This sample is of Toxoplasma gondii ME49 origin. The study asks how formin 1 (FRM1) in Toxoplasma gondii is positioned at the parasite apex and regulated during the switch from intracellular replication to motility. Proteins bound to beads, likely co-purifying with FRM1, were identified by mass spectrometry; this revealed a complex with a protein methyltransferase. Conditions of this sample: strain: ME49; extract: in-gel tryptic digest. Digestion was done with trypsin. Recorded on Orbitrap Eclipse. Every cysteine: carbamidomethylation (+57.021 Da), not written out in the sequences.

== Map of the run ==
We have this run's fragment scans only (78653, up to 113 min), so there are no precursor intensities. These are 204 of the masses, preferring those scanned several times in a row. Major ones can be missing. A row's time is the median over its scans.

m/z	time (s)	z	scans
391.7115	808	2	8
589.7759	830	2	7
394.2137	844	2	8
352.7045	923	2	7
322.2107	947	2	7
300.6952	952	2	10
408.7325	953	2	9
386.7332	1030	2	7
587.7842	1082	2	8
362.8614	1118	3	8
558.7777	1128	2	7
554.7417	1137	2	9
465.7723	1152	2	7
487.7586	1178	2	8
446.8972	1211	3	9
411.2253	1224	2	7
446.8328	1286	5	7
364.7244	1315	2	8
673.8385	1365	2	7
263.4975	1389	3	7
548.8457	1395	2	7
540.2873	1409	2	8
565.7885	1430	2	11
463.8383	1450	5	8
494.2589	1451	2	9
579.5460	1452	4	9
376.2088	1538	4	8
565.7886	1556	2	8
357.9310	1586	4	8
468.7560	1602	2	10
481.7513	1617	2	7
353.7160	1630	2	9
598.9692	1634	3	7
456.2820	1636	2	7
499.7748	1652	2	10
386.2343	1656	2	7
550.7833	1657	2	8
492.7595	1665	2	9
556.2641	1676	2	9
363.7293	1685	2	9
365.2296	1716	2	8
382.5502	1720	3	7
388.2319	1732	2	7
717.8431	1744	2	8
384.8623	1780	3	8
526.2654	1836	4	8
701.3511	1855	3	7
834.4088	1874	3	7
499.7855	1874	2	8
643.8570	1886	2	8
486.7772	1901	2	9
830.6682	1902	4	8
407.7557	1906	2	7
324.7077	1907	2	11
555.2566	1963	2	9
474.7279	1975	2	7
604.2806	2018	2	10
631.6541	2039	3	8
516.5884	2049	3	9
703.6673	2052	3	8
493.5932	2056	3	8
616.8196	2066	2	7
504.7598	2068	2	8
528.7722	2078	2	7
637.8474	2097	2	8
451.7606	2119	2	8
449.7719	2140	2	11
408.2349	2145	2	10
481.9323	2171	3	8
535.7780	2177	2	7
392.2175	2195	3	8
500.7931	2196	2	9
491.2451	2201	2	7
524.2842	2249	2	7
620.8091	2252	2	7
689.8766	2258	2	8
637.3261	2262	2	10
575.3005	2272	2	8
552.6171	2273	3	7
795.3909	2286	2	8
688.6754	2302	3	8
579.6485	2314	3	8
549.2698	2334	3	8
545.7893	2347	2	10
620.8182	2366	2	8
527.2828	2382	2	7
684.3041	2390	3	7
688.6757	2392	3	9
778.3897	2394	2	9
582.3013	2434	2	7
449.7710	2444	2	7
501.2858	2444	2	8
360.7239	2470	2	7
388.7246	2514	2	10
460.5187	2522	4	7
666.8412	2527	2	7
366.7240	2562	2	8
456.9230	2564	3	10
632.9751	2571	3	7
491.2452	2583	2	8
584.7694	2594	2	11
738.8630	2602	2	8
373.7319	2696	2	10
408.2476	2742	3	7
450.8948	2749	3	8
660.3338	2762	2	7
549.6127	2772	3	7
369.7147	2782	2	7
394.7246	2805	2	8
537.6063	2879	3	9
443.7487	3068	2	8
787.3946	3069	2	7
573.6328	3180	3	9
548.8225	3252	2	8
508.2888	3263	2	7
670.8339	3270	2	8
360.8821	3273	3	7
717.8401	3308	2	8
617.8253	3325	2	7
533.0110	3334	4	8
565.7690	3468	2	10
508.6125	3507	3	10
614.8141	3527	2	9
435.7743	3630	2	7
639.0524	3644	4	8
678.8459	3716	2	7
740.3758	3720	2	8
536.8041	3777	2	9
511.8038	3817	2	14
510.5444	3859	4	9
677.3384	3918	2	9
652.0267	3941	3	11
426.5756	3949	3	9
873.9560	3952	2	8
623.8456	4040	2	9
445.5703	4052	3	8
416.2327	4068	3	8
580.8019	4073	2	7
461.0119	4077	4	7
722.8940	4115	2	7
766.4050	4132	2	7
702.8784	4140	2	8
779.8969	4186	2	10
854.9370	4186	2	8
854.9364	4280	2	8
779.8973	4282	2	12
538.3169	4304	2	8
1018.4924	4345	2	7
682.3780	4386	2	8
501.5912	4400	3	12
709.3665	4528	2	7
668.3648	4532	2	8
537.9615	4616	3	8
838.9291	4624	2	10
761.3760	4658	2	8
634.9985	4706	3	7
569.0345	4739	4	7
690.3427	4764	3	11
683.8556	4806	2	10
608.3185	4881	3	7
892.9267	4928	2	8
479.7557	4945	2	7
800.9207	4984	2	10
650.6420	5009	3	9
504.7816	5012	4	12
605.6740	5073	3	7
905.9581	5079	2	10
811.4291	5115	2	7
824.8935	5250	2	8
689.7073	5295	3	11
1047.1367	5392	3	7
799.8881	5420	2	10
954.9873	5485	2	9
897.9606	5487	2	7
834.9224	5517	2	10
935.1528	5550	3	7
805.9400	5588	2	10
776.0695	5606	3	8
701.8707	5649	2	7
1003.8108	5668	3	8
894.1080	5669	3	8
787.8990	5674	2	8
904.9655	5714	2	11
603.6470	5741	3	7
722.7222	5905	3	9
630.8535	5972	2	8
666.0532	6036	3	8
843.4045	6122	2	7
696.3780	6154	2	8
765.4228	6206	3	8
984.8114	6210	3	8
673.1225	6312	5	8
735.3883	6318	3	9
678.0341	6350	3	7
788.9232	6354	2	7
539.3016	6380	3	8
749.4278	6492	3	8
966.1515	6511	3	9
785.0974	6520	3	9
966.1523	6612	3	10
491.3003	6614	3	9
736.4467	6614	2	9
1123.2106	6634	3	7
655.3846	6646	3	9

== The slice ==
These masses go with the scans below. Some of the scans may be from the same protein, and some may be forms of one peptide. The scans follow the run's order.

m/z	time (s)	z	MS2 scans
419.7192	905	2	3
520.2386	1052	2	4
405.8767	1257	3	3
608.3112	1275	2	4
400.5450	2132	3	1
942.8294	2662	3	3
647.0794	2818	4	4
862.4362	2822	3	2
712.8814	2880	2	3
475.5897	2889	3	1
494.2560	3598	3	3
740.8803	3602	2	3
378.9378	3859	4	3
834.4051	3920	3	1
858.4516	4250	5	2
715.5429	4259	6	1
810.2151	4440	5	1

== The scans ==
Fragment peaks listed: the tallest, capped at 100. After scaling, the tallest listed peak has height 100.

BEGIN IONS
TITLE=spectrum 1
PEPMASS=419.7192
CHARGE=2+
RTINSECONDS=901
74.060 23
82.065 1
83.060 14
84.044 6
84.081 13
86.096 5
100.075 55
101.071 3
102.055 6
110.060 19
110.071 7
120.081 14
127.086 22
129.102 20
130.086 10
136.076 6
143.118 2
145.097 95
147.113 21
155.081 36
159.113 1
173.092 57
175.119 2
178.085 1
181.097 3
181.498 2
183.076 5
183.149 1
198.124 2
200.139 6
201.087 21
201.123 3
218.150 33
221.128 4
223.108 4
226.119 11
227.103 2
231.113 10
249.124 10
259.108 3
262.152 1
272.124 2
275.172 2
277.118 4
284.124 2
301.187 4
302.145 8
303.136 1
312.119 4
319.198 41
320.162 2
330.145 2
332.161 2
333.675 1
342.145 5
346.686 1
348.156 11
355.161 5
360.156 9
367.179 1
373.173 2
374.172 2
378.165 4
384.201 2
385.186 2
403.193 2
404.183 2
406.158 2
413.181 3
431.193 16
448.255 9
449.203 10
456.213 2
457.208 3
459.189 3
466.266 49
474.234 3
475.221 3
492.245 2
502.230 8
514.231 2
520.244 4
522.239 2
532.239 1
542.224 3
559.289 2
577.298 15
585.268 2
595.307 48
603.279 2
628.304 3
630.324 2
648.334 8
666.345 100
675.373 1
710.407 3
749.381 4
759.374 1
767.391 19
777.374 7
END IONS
Annotation:
74.06 imm T
84.04 imm E-H2O
84.08 imm K-NH3
102.06 imm E
120.08 imm F
129.10 y1-H2O
130.09 y1-NH3
145.10 a2
147.11 y1
155.08 b2-H2O
173.09 b2
183.08 internal-AE-H2O
200.14 y2-H2O
201.09 internal-AE
201.12 y2-NH3
218.15 y2
221.13 internal-FT-CO
226.12 b3-H2O
231.11 internal-FT-H2O
249.12 internal-FT
259.11 internal-EF-H2O
277.12 internal-EF
301.19 y3-H2O
319.20 y3
320.16 internal-FTA
330.15 internal-AEF-H2O
333.68 y6++
348.16 internal-AEF
355.16 b4-H2O
360.16 internal-EFT-H2O
373.17 b4
378.17 internal-EFT
384.20 y7++
448.26 y4-H2O
449.20 internal-TAEF
466.27 y4
492.25 a5
502.23 b5-H2O
520.24 b5
577.30 y5-H2O
595.31 y5
603.28 b6-H2O
648.33 y6-H2O
666.35 y6
749.38 y7-H2O
767.39 y7
Top hit: ATAEFTAK
Conf.: 0.99

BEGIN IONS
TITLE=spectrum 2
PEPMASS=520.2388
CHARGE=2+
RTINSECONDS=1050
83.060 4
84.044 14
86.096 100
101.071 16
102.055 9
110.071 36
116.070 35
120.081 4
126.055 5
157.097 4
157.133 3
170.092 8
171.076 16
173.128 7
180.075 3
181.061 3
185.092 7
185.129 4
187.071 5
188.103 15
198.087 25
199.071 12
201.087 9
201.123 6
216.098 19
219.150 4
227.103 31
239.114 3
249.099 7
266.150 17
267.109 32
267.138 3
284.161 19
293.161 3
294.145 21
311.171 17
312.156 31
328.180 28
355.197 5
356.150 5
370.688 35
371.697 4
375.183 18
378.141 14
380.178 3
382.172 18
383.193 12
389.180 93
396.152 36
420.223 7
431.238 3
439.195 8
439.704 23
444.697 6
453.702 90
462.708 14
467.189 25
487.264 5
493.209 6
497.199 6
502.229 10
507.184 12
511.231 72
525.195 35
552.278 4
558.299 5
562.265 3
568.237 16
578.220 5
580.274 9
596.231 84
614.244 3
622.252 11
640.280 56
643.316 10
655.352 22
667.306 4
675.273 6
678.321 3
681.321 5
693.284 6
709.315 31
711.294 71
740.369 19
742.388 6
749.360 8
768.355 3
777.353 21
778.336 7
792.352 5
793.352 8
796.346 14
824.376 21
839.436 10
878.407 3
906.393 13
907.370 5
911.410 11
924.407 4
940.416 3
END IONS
Annotation:
84.04 imm E-H2O
86.10 imm L/I
101.07 a1
102.06 imm E
110.07 imm H
116.07 y1
157.13 internal-IA-CO
173.13 internal-SI-CO
185.13 internal-IA
188.10 a2
198.09 b2-H2O
199.07 b2-NH3
201.09 internal-AE
201.12 internal-SI
216.10 b2
227.10 y2-H2O
239.11 internal-EH-CO
249.10 internal-EH-H2O
267.11 internal-EH
311.17 b3-H2O
312.16 b3-NH3
356.15 y6++
378.14 internal-EEH-H2O
382.17 y3
383.19 b4-NH3
389.18 b7-H2O++
396.15 internal-EEH
453.70 b8-H2O++
462.71 b8++
467.19 internal-AEEH
493.21 y4-H2O
511.23 p-H2O++
525.20 internal-EEHE
622.25 y5-H2O
693.28 y6-H2O
711.29 y6
777.35 b7-H2O
778.34 b7-NH3
824.38 y7
906.39 b8-H2O
907.37 b8-NH3
911.41 y8
924.41 b8
Top hit: QSIAEEHEP
Conf.: 0.95

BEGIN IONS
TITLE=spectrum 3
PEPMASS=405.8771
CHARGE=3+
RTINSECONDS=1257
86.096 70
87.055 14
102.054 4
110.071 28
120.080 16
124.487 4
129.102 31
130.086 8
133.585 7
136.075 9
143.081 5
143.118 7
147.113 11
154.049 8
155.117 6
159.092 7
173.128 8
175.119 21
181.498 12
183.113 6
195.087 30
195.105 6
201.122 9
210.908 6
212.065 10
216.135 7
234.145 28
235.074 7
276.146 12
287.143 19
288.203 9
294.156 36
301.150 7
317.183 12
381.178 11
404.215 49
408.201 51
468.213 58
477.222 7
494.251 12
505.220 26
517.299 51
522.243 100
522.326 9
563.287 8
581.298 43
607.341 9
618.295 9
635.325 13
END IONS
Annotation:
86.10 imm L/I
87.06 imm N
110.07 imm H
129.10 y1-H2O
130.09 y1-NH3
147.11 y1
173.13 internal-LS-CO
183.11 internal-LS-H2O
195.09 b2
201.12 internal-LS
216.14 y2-H2O
234.15 y2
235.07 internal-SM(ox)
276.15 b3-H2O
294.16 b3
317.18 y3-CH4SO
381.18 y3
404.22 y4-CH4SO
408.20 b4
468.21 y4
494.25 a5
505.22 b5-NH3
517.30 y5-CH4SO
522.24 b5
563.29 y5-H2O
581.30 y5
618.30 b6-NH3
635.33 b6
Top hit: HGVNNLLSM(ox)SK
Conf.: 0.99

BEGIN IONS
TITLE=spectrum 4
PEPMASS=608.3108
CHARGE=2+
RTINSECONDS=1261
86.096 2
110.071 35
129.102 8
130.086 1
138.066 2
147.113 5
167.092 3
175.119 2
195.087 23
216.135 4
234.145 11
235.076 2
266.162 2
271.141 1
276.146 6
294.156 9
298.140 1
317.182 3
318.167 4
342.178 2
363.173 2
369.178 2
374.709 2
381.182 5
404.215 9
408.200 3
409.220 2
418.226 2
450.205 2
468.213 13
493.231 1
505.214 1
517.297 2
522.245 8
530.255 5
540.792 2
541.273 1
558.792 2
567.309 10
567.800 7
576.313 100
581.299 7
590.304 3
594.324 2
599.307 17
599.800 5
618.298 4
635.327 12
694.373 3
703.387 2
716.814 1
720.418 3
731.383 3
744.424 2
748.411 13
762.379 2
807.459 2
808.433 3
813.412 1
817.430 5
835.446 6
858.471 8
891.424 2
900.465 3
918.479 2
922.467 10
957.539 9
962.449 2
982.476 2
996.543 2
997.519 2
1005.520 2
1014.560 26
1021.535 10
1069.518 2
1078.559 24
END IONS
Same neutral mass as scan 3, in a different charge state and at about the same time. The peaks in common include scan 3's b4, b5, b6, y1, y2, y3, y4 and y5.
Annotation:
86.10 imm L/I
110.07 imm H
129.10 y1-H2O
130.09 y1-NH3
147.11 y1
167.09 a2
195.09 b2
216.14 y2-H2O
234.15 y2
235.08 internal-SM(ox)
266.16 a3
271.14 internal-GVN
276.15 b3-H2O
294.16 b3
317.18 y3-CH4SO
318.17 b6++
342.18 internal-NNL
363.17 y3-H2O
374.71 b7++
381.18 y3
404.22 y4-CH4SO
408.20 b4
409.22 b8-H2O++
418.23 b8++
450.21 y4-H2O
468.21 y4
505.21 b5-NH3
517.30 y5-CH4SO
522.25 b5
576.31 p-CH4SO++
581.30 y5
599.31 p-H2O++
599.80 p-NH3++
618.30 b6-NH3
635.33 b6
720.42 a7
731.38 b7-NH3
744.42 y7-CH4SO
748.41 b7
808.43 y7
817.43 b8-H2O
835.45 b8
858.47 y8-CH4SO
918.48 b9-CH4SO
922.47 y8
957.54 y9-CH4SO
982.48 b9
1014.56 y10-CH4SO
1021.54 y9
1069.52 b10
1078.56 y10
Top hit: HGVNNLLSM(ox)SK
Conf.: 0.99

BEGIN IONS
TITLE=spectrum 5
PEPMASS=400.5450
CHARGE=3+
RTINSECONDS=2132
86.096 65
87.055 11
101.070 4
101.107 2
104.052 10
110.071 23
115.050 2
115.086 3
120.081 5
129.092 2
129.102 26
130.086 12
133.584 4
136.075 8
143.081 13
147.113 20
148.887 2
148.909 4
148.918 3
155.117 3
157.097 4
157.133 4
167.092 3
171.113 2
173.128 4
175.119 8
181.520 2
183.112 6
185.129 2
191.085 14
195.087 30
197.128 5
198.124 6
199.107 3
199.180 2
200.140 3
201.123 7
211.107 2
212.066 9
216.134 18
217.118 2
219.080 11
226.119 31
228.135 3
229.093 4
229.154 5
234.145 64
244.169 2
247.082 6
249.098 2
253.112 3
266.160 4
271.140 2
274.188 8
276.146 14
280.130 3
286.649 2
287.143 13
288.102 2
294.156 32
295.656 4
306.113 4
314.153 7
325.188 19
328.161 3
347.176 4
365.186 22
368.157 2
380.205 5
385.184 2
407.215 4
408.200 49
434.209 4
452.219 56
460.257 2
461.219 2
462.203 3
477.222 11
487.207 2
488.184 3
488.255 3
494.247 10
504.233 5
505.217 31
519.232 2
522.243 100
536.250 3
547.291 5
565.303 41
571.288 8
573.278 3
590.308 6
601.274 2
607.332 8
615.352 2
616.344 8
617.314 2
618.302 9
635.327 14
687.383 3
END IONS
Against scan 4, the neutral mass is about 15.99 Da lighter. The peaks in common include that scan's b2, b3, b4, b5, b6, y1 and y2. Shifted by that mass: that scan's y3 to 365.19, y4 to 452.22, y5 to 565.30.
Annotation:
86.10 imm L/I
87.06 imm N
101.11 imm K
104.05 imm M
110.07 imm H
129.10 y1-H2O
130.09 y1-NH3
147.11 y1
157.10 internal-GV
167.09 a2
173.13 internal-LS-CO
183.11 internal-LS-H2O
191.09 internal-SM-CO
195.09 b2
200.14 internal-NL-CO
201.12 internal-LS
216.13 y2-H2O
217.12 y2-NH3
219.08 internal-SM
228.14 internal-NL
229.09 internal-NN
234.15 y2
253.11 b5-NH3++
266.16 a3
271.14 internal-GVN
276.15 b3-H2O
288.10 internal-SMS-H2O
294.16 b3
306.11 internal-SMS
328.16 internal-VNN
347.18 y3-H2O
365.19 y3
380.21 a4
385.18 internal-GVNN
408.20 b4
434.21 y4-H2O
452.22 y4
494.25 a5
504.23 b5-H2O
505.22 b5-NH3
522.24 b5
547.29 y5-H2O
565.30 y5
607.33 a6
617.31 b6-H2O
618.30 b6-NH3
635.33 b6
Top hit: HGVNNLLSMSK
Conf.: 0.99

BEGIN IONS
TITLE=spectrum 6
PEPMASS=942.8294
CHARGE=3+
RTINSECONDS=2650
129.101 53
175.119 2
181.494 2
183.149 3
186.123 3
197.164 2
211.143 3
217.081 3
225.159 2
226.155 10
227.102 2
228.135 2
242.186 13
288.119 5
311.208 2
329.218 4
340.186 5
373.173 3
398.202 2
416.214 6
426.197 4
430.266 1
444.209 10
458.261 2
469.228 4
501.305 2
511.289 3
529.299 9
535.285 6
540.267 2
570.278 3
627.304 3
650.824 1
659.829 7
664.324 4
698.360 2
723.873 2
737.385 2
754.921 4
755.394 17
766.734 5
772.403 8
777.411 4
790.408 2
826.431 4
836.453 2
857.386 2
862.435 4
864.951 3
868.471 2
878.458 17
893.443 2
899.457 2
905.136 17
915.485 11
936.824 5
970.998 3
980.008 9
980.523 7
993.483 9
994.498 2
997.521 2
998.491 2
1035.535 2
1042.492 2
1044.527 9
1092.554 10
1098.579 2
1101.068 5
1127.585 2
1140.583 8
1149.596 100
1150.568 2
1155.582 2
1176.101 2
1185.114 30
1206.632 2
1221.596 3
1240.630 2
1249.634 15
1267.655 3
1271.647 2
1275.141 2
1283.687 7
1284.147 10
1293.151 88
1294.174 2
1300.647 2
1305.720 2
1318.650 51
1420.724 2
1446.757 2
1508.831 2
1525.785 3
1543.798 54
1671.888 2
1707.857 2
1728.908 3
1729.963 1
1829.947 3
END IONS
Annotation:
175.12 y1
183.15 internal-PL-CO
186.12 internal-GK
211.14 internal-PL
217.08 internal-SE
225.16 b2-NH3
226.16 internal-KP
227.10 internal-PE
242.19 b2
288.12 internal-SEA
311.21 b3-H2O
329.22 b3
340.19 internal-PLE
416.21 internal-KSEA
430.27 a4
458.26 b4
469.23 internal-PLEE
501.31 a5
511.29 b5-H2O
529.30 b5
535.29 y5
570.28 internal-PLEET
650.82 y12-H2O++
659.83 y12++
664.32 y6
723.87 y13++
754.92 b14++
772.40 y14++
777.41 y7
836.45 y15++
862.44 y24+++
864.95 y16++
868.47 b8
878.46 y8
905.14 y25+++
915.49 y17++
936.82 p-H2O+++
971.00 y18-H2O++
980.01 y18++
993.48 y9
997.52 b9
1044.53 y19++
1092.55 y10
1101.07 y20++
1140.58 y21-H2O++
1149.60 y21++
1155.58 b11
1176.10 y22-H2O++
1185.11 y22++
1221.60 y11
1249.63 y23++
1267.66 b24-NH3++
1283.69 b12
1284.15 y24-H2O++
1293.15 y24++
1300.65 y12-H2O
1318.65 y12
1446.76 y13
1508.83 b14
1525.79 y14-H2O
1543.80 y14
1671.89 y15
1728.91 y16
1829.95 y17
Top hit: LKSEAPLEETGKPKPEVDTLETSATR
Conf.: 0.99

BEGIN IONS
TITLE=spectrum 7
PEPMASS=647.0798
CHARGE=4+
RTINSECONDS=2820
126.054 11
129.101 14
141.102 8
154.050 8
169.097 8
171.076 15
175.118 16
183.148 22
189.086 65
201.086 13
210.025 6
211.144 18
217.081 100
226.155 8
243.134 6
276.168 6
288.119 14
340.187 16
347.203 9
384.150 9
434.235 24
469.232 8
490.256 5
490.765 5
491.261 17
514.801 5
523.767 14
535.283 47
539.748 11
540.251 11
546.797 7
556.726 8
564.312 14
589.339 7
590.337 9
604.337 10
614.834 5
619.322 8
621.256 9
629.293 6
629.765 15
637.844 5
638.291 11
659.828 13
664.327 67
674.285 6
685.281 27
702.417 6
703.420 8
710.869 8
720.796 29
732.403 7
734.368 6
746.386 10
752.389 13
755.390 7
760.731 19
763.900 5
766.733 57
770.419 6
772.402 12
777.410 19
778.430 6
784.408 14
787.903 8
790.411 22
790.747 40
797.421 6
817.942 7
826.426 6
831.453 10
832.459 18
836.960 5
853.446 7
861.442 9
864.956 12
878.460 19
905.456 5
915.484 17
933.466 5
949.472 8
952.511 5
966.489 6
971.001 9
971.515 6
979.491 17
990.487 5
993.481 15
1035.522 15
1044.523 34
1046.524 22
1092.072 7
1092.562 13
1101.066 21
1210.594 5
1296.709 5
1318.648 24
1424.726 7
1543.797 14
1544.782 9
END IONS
Relative to scan 6, this peptide measures about 241.18 Da lighter. Shared peaks include that scan's y12, y12++, y14, y14++, y16++, y17++, y19++ and y20++. Moved by the same mass: scan 6's b4 to 217.08 (b2 here), b5 to 288.12 (b3 here).
Annotation:
141.10 internal-AP-CO
169.10 internal-AP
175.12 y1
183.15 internal-PL-CO
189.09 a2
201.09 internal-EA
211.14 internal-PL
217.08 b2
226.16 internal-KP
243.13 internal-LE
276.17 y2
288.12 b3
340.19 internal-PLE
347.20 y3
434.24 y4
469.23 internal-PLEE
535.28 y5
659.83 y12++
664.33 y6
766.73 y21+++
772.40 y14++
777.41 y7
787.90 b15-H2O++
790.41 y22+++
790.75 y22+++ iso1
864.96 y16++
878.46 y8
915.48 y17++
971.00 y18-H2O++
993.48 y9
1035.52 y19-H2O++
1044.52 y19++
1092.07 y20-H2O++
1092.56 y10
1101.07 y20++
1318.65 y12
1543.80 y14
Top hit: SEAPLEETGKPKPEVDTLETSATR
Conf.: 0.99

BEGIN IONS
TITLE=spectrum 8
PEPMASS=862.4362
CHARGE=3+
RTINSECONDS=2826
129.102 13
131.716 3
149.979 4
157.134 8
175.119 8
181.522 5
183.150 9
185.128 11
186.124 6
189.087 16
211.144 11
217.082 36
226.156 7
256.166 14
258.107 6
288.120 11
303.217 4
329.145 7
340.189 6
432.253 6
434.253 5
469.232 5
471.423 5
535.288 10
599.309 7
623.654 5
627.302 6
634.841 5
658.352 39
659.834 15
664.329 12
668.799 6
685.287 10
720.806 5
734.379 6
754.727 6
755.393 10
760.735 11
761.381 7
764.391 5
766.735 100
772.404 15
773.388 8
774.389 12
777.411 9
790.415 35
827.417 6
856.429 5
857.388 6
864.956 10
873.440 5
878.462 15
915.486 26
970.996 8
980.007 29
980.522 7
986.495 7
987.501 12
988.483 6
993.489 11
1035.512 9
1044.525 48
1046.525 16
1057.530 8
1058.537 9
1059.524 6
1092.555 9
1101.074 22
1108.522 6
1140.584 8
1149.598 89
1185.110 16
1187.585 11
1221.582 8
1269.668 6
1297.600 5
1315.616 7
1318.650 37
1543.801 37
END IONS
The same neutral mass as scan 7, at another charge and at about the same time. Recurring here: scan 7's y14, y14++, y16++, y17++, y19++, y20++, y21+++ and y22+++.
Annotation:
175.12 y1
183.15 internal-PL-CO
186.12 internal-GK
189.09 a2
211.14 internal-PL
217.08 b2
226.16 internal-KP
288.12 b3
340.19 internal-PLE
469.23 internal-PLEE
535.29 y5
599.31 a6
627.30 b6
659.83 y12++
664.33 y6
766.74 y21+++
772.40 y14++
777.41 y7
790.42 y22+++
856.43 p-H2O+++
857.39 b8
864.96 y16++
878.46 y8
915.49 y17++
971.00 y18-H2O++
980.01 y18++
993.49 y9
1035.51 y19-H2O++
1044.53 y19++
1092.56 y10
1101.07 y20++
1140.58 y21-H2O++
1149.60 y21++
1185.11 y22++
1221.58 y11
1318.65 y12
1543.80 y14
Top hit: SEAPLEETGKPKPEVDTLETSATR
Conf.: 0.99

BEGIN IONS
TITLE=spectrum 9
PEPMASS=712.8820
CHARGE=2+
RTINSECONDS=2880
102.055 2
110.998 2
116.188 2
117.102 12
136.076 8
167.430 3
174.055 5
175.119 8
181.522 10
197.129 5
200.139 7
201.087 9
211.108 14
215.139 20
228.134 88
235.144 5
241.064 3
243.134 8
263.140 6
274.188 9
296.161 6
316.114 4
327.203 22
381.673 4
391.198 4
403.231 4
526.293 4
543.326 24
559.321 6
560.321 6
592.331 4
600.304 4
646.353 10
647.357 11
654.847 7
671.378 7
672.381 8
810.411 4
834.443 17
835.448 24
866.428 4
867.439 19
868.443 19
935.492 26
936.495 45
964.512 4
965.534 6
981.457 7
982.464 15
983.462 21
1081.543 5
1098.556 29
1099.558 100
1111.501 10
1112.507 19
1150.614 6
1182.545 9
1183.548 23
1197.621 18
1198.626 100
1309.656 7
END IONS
Annotation:
136.08 imm Y
175.12 y1
200.14 a2
211.11 b2-NH3
228.13 b2
274.19 y2
327.20 b3
391.20 internal-QVY
526.29 y5-NH3
543.33 y5
671.38 y6
834.44 y7
935.49 y8
1081.54 y9-NH3
1098.56 y9
1197.62 y10
Top hit: VQVYTYQPATVR
Conf.: 0.99

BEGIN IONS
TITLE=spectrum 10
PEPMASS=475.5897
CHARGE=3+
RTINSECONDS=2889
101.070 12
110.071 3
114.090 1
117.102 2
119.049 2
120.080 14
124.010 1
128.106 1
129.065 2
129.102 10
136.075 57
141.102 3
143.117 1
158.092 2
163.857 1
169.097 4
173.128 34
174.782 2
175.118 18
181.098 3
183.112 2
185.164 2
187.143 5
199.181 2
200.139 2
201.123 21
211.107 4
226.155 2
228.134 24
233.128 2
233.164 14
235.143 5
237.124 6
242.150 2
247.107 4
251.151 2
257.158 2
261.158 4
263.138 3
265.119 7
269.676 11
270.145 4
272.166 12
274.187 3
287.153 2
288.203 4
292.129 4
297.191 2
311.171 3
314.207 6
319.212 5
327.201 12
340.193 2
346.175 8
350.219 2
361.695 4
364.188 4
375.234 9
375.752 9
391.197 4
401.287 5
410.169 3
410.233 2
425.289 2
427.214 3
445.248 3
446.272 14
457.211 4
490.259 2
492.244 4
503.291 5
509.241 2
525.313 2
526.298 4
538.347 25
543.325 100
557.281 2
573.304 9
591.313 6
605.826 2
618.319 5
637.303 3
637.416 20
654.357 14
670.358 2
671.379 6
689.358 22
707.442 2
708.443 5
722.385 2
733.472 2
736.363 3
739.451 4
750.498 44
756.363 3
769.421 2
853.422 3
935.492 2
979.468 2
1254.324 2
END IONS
The same neutral mass as scan 9, at another charge and at about the same time. Recurring here: scan 9's b2, b3, y1, y2, y5, y6 and y8.
Annotation:
101.07 imm Q
136.08 imm Y
141.10 internal-PA-CO
158.09 y1-NH3
169.10 internal-PA
175.12 y1
200.14 a2
211.11 b2-NH3
228.13 b2
235.14 internal-VY-CO
237.12 internal-YT-CO
247.11 internal-YT-H2O
257.16 y2-NH3
263.14 internal-VY
265.12 internal-YT
270.15 internal-PAT
272.17 y5++
274.19 y2
292.13 internal-YQ
327.20 b3
346.18 internal-VYT-H2O
364.19 internal-VYT
375.23 y3
391.20 internal-QVY
446.27 y4
490.26 b4
492.24 internal-QVYT
525.31 y5-H2O
526.30 y5-NH3
543.33 y5
573.30 b5-H2O
591.31 b5
654.36 y6-NH3
671.38 y6
736.36 b6-H2O
935.49 y8
Top hit: VQVYTYQPATVR
Conf.: 0.99
Probable co-eluting peptide: TVLVHLLR (2+, m/z 475.81): b2 201.12, y2 288.20, b3 314.21, y3 401.29, y4 538.35, y5 637.42, y6 750.50

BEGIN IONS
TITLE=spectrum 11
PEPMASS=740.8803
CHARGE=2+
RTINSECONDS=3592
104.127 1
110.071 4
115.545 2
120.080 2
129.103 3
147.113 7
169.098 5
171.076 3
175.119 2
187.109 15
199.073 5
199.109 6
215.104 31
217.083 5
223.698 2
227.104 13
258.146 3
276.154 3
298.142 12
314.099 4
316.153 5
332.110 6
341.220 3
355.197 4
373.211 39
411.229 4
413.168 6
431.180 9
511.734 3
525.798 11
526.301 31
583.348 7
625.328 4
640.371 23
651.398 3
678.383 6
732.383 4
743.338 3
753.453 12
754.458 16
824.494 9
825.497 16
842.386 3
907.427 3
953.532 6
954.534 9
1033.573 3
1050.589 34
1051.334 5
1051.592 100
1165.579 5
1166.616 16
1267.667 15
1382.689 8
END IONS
Annotation:
129.10 y1-H2O
147.11 y1
187.11 a2
199.07 internal-DT-H2O
199.11 internal-PE-CO
215.10 b2
217.08 internal-DT
227.10 internal-PE
258.15 y2-H2O
276.15 y2
298.14 b3-H2O
314.10 internal-DTD-H2O
316.15 b3
332.11 internal-DTD
355.20 y3-H2O
373.21 y3
411.23 internal-PEAL
413.17 b4-H2O
431.18 b4
525.80 y10++
583.35 y5
625.33 y12-NH3++
640.37 y6
753.45 y7
824.49 y8
953.53 y9
1033.57 y10-NH3
1050.59 y10
Top hit: VDTDPEALGPLPEK
Conf.: 0.99

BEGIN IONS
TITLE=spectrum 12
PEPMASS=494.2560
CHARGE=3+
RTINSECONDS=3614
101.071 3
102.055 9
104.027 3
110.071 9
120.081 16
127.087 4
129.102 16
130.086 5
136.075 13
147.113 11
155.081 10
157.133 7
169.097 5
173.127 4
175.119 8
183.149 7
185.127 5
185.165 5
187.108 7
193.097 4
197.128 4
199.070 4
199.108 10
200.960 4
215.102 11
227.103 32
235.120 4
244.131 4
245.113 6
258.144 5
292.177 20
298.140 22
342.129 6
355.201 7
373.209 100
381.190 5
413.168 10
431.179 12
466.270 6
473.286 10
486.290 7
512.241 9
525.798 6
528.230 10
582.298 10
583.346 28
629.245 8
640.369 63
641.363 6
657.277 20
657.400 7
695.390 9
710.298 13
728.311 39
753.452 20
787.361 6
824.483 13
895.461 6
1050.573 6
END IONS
The same neutral mass as scan 11, at another charge and at about the same time. Recurring here: that scan's y1, y3, y5, y6, y7, y8, y10 and y10++.
Annotation:
102.06 imm E
127.09 internal-GP-CO
129.10 y1-H2O
130.09 y1-NH3
147.11 y1
155.08 internal-GP
157.13 internal-AL-CO
185.13 internal-AL
187.11 y3++
199.11 internal-PE-CO
215.10 b2
227.10 internal-PE
258.14 y2-H2O
292.18 y5++
298.14 b3-H2O
342.13 internal-DPE
355.20 y3-H2O
373.21 y3
413.17 b4-H2O
431.18 b4
486.29 y4
525.80 y10++
528.23 b5
583.35 y5
640.37 y6
657.28 b6
710.30 b7-H2O
728.31 b7
753.45 y7
824.48 y8
1050.57 y10
Top hit: VDTDPEALGPLPEK
Conf.: 0.99
Probable co-eluting peptide: GREAPALEALALNR (3+, m/z 494.28): y1 175.12, y4 473.29, b6 582.30, b7 695.39, b9 895.46

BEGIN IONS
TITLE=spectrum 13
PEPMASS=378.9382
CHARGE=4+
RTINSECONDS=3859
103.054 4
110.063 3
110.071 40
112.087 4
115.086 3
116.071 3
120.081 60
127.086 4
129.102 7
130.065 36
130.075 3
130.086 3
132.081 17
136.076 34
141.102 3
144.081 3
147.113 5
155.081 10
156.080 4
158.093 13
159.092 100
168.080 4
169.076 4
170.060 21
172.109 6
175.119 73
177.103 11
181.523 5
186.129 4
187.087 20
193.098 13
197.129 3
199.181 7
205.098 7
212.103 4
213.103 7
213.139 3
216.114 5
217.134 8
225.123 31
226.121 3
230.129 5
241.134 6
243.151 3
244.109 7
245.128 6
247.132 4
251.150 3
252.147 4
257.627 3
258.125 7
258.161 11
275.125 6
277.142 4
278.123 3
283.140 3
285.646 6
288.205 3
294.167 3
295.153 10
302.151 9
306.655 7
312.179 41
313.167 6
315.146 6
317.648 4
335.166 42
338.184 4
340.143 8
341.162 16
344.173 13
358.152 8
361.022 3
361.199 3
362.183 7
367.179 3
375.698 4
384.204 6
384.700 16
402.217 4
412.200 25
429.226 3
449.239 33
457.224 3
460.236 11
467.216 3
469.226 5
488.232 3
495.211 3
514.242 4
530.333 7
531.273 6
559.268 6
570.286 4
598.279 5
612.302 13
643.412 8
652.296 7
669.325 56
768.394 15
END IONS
Annotation:
110.07 imm H
112.09 imm R-NH3
120.08 imm F
127.09 internal-PG-CO
136.08 imm Y
155.08 internal-PG
158.09 y1-NH3
159.09 imm W
175.12 y1
216.11 internal-GW-CO
217.13 a2
225.12 y3++
230.13 internal-WA-CO
244.11 internal-GW
245.13 b2
247.13 internal-HH-CO
258.13 internal-WA
275.13 internal-HH
294.17 y2-H2O
295.15 y2-NH3
302.15 b3
306.66 y4++
312.18 y2
315.15 internal-GWA
335.17 y5++
341.16 internal-PGW
358.15 internal-GYH
384.70 y6++
412.20 internal-PGWA
449.24 y3
457.22 internal-VGYH
460.24 a4
469.23 y7-NH3++
488.23 b4
495.21 internal-GYHH
531.27 a5
559.27 b5
598.28 internal-PGWAW
612.30 y4
652.30 y5-NH3
669.33 y5
768.39 y6
Top hit: FPGWAWVGYHHR
Conf.: 0.99

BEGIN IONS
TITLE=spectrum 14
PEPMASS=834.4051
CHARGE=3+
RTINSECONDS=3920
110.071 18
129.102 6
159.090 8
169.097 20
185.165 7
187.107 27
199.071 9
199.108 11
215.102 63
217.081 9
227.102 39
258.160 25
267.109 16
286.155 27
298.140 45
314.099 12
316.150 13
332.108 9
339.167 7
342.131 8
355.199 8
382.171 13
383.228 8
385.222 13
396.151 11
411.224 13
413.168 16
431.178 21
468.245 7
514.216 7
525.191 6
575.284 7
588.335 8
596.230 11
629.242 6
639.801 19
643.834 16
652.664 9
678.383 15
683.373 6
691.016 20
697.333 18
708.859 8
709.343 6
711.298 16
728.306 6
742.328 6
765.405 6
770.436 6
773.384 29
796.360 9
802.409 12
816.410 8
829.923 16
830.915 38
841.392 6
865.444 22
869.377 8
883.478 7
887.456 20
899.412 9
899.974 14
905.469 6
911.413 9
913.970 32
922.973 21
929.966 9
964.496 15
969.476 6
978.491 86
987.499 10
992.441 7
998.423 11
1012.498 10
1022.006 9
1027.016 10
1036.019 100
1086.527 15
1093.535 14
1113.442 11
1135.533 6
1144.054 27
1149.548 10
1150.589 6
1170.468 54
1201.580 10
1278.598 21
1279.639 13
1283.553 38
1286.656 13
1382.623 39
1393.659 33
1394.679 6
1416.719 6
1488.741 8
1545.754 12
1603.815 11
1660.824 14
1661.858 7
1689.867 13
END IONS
Against scan 12, the neutral mass is about 1020.45 Da heavier. The peaks in common include that scan's b2, b4 and b7. Moved by the same mass, divided by the ion's charge: that scan's y3 to 1393.66 (y12 here), y3++ to 697.33 (y12++ here), y5 to 1603.82 (y14 here), y5++ to 802.41 (y14++ here), y6 to 1660.82 (y15 here).
Annotation:
110.07 imm H
187.11 a2
199.07 internal-DT-H2O
215.10 b2
217.08 internal-DT
227.10 y2-H2O
267.11 internal-EH
298.14 b3-H2O
314.10 internal-DTD-H2O
316.15 b3
332.11 internal-DTD
342.13 internal-DPE
355.20 internal-PEK
382.17 y3
396.15 internal-EEH
411.22 internal-PEAL
413.17 b4-H2O
431.18 b4
468.25 internal-PEALG
525.19 internal-EEHE
575.28 y10-H2O++
639.80 y11-H2O++
683.37 internal-PEKQSI
697.33 y12++
711.30 y6
728.31 b7
802.41 y14++
830.92 y15++
841.39 b8
887.46 y16++
911.41 y8
913.97 y17-H2O++
922.97 y17++
978.49 y18-H2O++
987.50 y18++
1027.02 y19-H2O++
1036.02 y19++
1093.54 y20++
1135.53 y21-NH3++
1144.05 y21++
1149.55 y10-H2O
1201.58 y22++
1278.60 y11-H2O
1393.66 y12
1488.74 y13-H2O
1603.82 y14
1660.82 y15
Top hit: VDTDPEALGPLPEKQSIAEEHEP
Conf.: 0.99

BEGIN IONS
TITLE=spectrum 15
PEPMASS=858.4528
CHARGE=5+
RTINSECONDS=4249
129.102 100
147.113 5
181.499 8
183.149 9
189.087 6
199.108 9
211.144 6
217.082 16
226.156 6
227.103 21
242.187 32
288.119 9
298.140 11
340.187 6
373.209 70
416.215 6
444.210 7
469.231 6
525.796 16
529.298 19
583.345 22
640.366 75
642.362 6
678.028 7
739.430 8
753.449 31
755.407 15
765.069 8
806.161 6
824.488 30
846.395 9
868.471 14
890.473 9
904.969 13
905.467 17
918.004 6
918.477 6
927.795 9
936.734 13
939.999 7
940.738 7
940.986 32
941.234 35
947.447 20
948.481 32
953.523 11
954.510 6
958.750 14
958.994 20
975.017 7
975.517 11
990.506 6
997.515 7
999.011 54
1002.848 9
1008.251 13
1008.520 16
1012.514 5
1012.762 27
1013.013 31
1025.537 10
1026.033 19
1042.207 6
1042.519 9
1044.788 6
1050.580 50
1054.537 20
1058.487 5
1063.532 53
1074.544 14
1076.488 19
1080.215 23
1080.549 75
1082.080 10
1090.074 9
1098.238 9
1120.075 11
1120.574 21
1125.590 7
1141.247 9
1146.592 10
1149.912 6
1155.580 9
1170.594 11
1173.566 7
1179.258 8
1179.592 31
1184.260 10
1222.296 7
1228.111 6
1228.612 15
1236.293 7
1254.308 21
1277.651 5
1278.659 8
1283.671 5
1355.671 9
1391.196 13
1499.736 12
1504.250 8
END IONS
Compared with scan 6, this peptide measures about 1461.76 Da heavier. Shared peaks include scan 6's b2, b5, b8, b9, b11 and b12.
Annotation:
129.10 y1-H2O
147.11 y1
183.15 internal-PL-CO
189.09 internal-TS
199.11 internal-PE-CO
211.14 internal-PL
217.08 internal-SE
226.16 internal-KP
227.10 internal-PE
242.19 b2
288.12 internal-SEA
298.14 internal-EAP
340.19 internal-PLE
373.21 y3
416.22 internal-KSEA
469.23 internal-PLEE
525.80 y10++
529.30 b5
583.35 y5
640.37 y6
739.43 b7
753.45 y7
824.49 y8
868.47 b8
904.97 y17++
905.47 y17++ iso1
948.48 y18++
953.52 y9
975.02 b18++
975.52 b18++ iso1
990.51 y19-NH3++
997.52 b9
999.01 y19++
1025.54 b19++
1026.03 b19++ iso1
1050.58 y10
1054.54 y20-H2O++
1063.53 y20++
1080.22 b30+++
1080.55 b10-H2O
1082.08 b20++
1120.08 y21++
1120.57 y21++ iso1
1146.59 b21++
1155.58 b11
1170.59 y22++
1179.26 b33+++
1228.11 y23++
1228.61 y23++ iso1
1277.65 y24++
1283.67 b12
Top hit: LKSEAPLEETGKPKPEVDTLETSATRVDTDPEALGPLPEK
Conf.: 0.90

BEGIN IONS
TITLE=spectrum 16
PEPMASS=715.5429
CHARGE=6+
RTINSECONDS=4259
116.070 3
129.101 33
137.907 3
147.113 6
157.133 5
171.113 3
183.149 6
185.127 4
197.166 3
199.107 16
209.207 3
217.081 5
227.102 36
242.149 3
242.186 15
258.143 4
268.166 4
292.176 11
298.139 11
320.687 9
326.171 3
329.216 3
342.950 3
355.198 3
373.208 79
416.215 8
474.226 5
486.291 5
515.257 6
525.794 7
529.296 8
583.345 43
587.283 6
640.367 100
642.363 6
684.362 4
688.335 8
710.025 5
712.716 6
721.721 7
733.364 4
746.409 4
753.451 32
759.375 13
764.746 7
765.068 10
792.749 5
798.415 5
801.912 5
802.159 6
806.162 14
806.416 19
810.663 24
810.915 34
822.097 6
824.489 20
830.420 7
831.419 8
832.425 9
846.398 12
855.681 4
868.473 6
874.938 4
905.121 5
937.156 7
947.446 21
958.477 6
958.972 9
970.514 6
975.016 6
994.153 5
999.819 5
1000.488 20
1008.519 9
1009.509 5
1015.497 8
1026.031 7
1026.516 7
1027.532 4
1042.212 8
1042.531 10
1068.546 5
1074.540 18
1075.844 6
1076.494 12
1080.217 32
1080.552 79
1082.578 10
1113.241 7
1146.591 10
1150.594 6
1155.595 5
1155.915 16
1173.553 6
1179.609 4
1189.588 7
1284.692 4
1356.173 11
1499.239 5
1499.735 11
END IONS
Same neutral mass as scan 15, at another charge and at about the same time. Shared peaks include scan 15's b30+++, y1, y3, y5, y6, y7, y8 and y10++.
Annotation:
129.10 y1-H2O
147.11 y1
157.13 internal-AL-CO
171.11 internal-LG
185.13 internal-AL
199.11 internal-PE-CO
217.08 internal-SE
227.10 internal-PE
242.15 internal-ALG
242.19 b2
258.14 y2-H2O
268.17 internal-LGP
292.18 y5++
298.14 internal-EAP
320.69 y6++
326.17 internal-PEV
329.22 b3
355.20 y3-H2O
373.21 y3
416.22 internal-KSEA
486.29 y4
525.79 y10++
529.30 b5
583.35 y5
640.37 y6
721.72 b20+++
746.41 b14-NH3++
753.45 y7
764.75 b21+++
798.42 b22+++
824.49 y8
868.47 b8
975.02 b18++
1080.22 b30+++
1080.55 b10-H2O
1146.59 b21++
1155.60 b11
Top hit: LKSEAPLEETGKPKPEVDTLETSATRVDTDPEALGPLPEK
Conf.: 0.90

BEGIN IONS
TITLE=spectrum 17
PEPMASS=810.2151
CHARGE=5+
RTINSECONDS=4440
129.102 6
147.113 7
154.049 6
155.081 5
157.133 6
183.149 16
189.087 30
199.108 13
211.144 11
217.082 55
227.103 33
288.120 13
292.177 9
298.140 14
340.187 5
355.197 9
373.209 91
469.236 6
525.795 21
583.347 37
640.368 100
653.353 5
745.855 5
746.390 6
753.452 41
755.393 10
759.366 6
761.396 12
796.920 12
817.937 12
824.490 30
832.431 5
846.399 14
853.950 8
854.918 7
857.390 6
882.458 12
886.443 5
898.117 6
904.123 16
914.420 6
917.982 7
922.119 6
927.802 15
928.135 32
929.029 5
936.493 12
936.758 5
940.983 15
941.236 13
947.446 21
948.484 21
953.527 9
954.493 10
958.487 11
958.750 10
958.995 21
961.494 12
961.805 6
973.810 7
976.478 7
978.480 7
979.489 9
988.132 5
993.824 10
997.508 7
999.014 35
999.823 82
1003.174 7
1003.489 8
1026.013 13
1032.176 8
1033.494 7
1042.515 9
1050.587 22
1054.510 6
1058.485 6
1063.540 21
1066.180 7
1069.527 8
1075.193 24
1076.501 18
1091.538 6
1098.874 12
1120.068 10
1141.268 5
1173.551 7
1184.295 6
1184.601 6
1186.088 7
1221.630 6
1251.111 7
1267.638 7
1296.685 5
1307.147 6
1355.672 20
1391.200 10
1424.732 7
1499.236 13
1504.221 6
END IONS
Against scan 16, this peptide measures about 241.17 Da lighter. The peaks in common include scan 16's y1, y3, y5, y5++, y6, y7, y8 and y10++. Moved by the same mass, divided by the ion's charge: that scan's b5 to 288.12 (b3 here), b11 to 914.42 (b9 here), b21++ to 1026.01 (b19++ here), b30+++ to 999.82 (b28+++ here).
Annotation:
129.10 y1-H2O
147.11 y1
155.08 internal-GP
183.15 internal-PL-CO
189.09 a2
199.11 internal-PE-CO
211.14 internal-PL
217.08 b2
227.10 internal-PE
288.12 b3
292.18 y5++
298.14 internal-EAP
340.19 internal-PLE
355.20 y3-H2O
373.21 y3
525.80 y10++
583.35 y5
640.37 y6
753.45 y7
796.92 b15++
824.49 y8
857.39 b8
914.42 b9
927.80 b26+++
928.14 b26+++ iso1
936.49 y9-NH3
948.48 y18++
953.53 y9
961.49 b18++
999.01 y19++
999.82 b28+++
1026.01 b19++
1032.18 b29+++
1042.52 b10
1050.59 y10
1063.54 y20++
1075.19 b30+++
1098.87 b31+++
1120.07 b21++
1221.63 y34+++
1391.20 b26++
1499.24 b28++
Top hit: SEAPLEETGKPKPEVDTLETSATRVDTDPEALGPLPEK
Conf.: 0.99

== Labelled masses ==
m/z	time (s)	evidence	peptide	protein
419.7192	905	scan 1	ATAEFTAK	RRM domain-containing protein (S8GKG7)
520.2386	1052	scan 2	QSIAEEHEP	RRM domain-containing protein (S8GKG7)
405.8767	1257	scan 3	HGVNNLLSM(ox)SK	RRM domain-containing protein (S8GKG7)
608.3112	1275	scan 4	HGVNNLLSM(ox)SK	RRM domain-containing protein (S8GKG7)
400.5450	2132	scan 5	HGVNNLLSMSK	RRM domain-containing protein (S8GKG7)
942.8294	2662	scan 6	LKSEAPLEETGKPKPEVDTLETSATR	RRM domain-containing protein (S8GKG7)
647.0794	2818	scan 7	SEAPLEETGKPKPEVDTLETSATR	RRM domain-containing protein (S8GKG7)
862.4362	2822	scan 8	SEAPLEETGKPKPEVDTLETSATR	RRM domain-containing protein (S8GKG7)
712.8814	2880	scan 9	VQVYTYQPATVR	RRM domain-containing protein (S8GKG7)
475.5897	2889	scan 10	VQVYTYQPATVR	RRM domain-containing protein (S8GKG7)
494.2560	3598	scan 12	VDTDPEALGPLPEK	RRM domain-containing protein (S8GKG7)
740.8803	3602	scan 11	VDTDPEALGPLPEK	RRM domain-containing protein (S8GKG7)
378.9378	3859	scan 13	FPGWAWVGYHHR	RRM domain-containing protein (S8GKG7)
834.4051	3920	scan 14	VDTDPEALGPLPEKQSIAEEHEP	RRM domain-containing protein (S8GKG7)
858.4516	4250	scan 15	LKSEAPLEETGKPKPEVDTLETSATRVDTDPEALGPLPEK	RRM domain-containing protein (S8GKG7)
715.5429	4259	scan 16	LKSEAPLEETGKPKPEVDTLETSATRVDTDPEALGPLPEK	RRM domain-containing protein (S8GKG7)
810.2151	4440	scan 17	SEAPLEETGKPKPEVDTLETSATRVDTDPEALGPLPEK	RRM domain-containing protein (S8GKG7)

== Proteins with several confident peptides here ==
- Scans 1, 2, 3, 4, 5, 6, 7, 8, 9, 10, 11, 12, 13, 14, 15, 16 and 17: 11 peptides of RRM domain-containing protein (TGME49_230160, S8GKG7). These scans cover residues 47-81 and 86-142 of its 142 residues.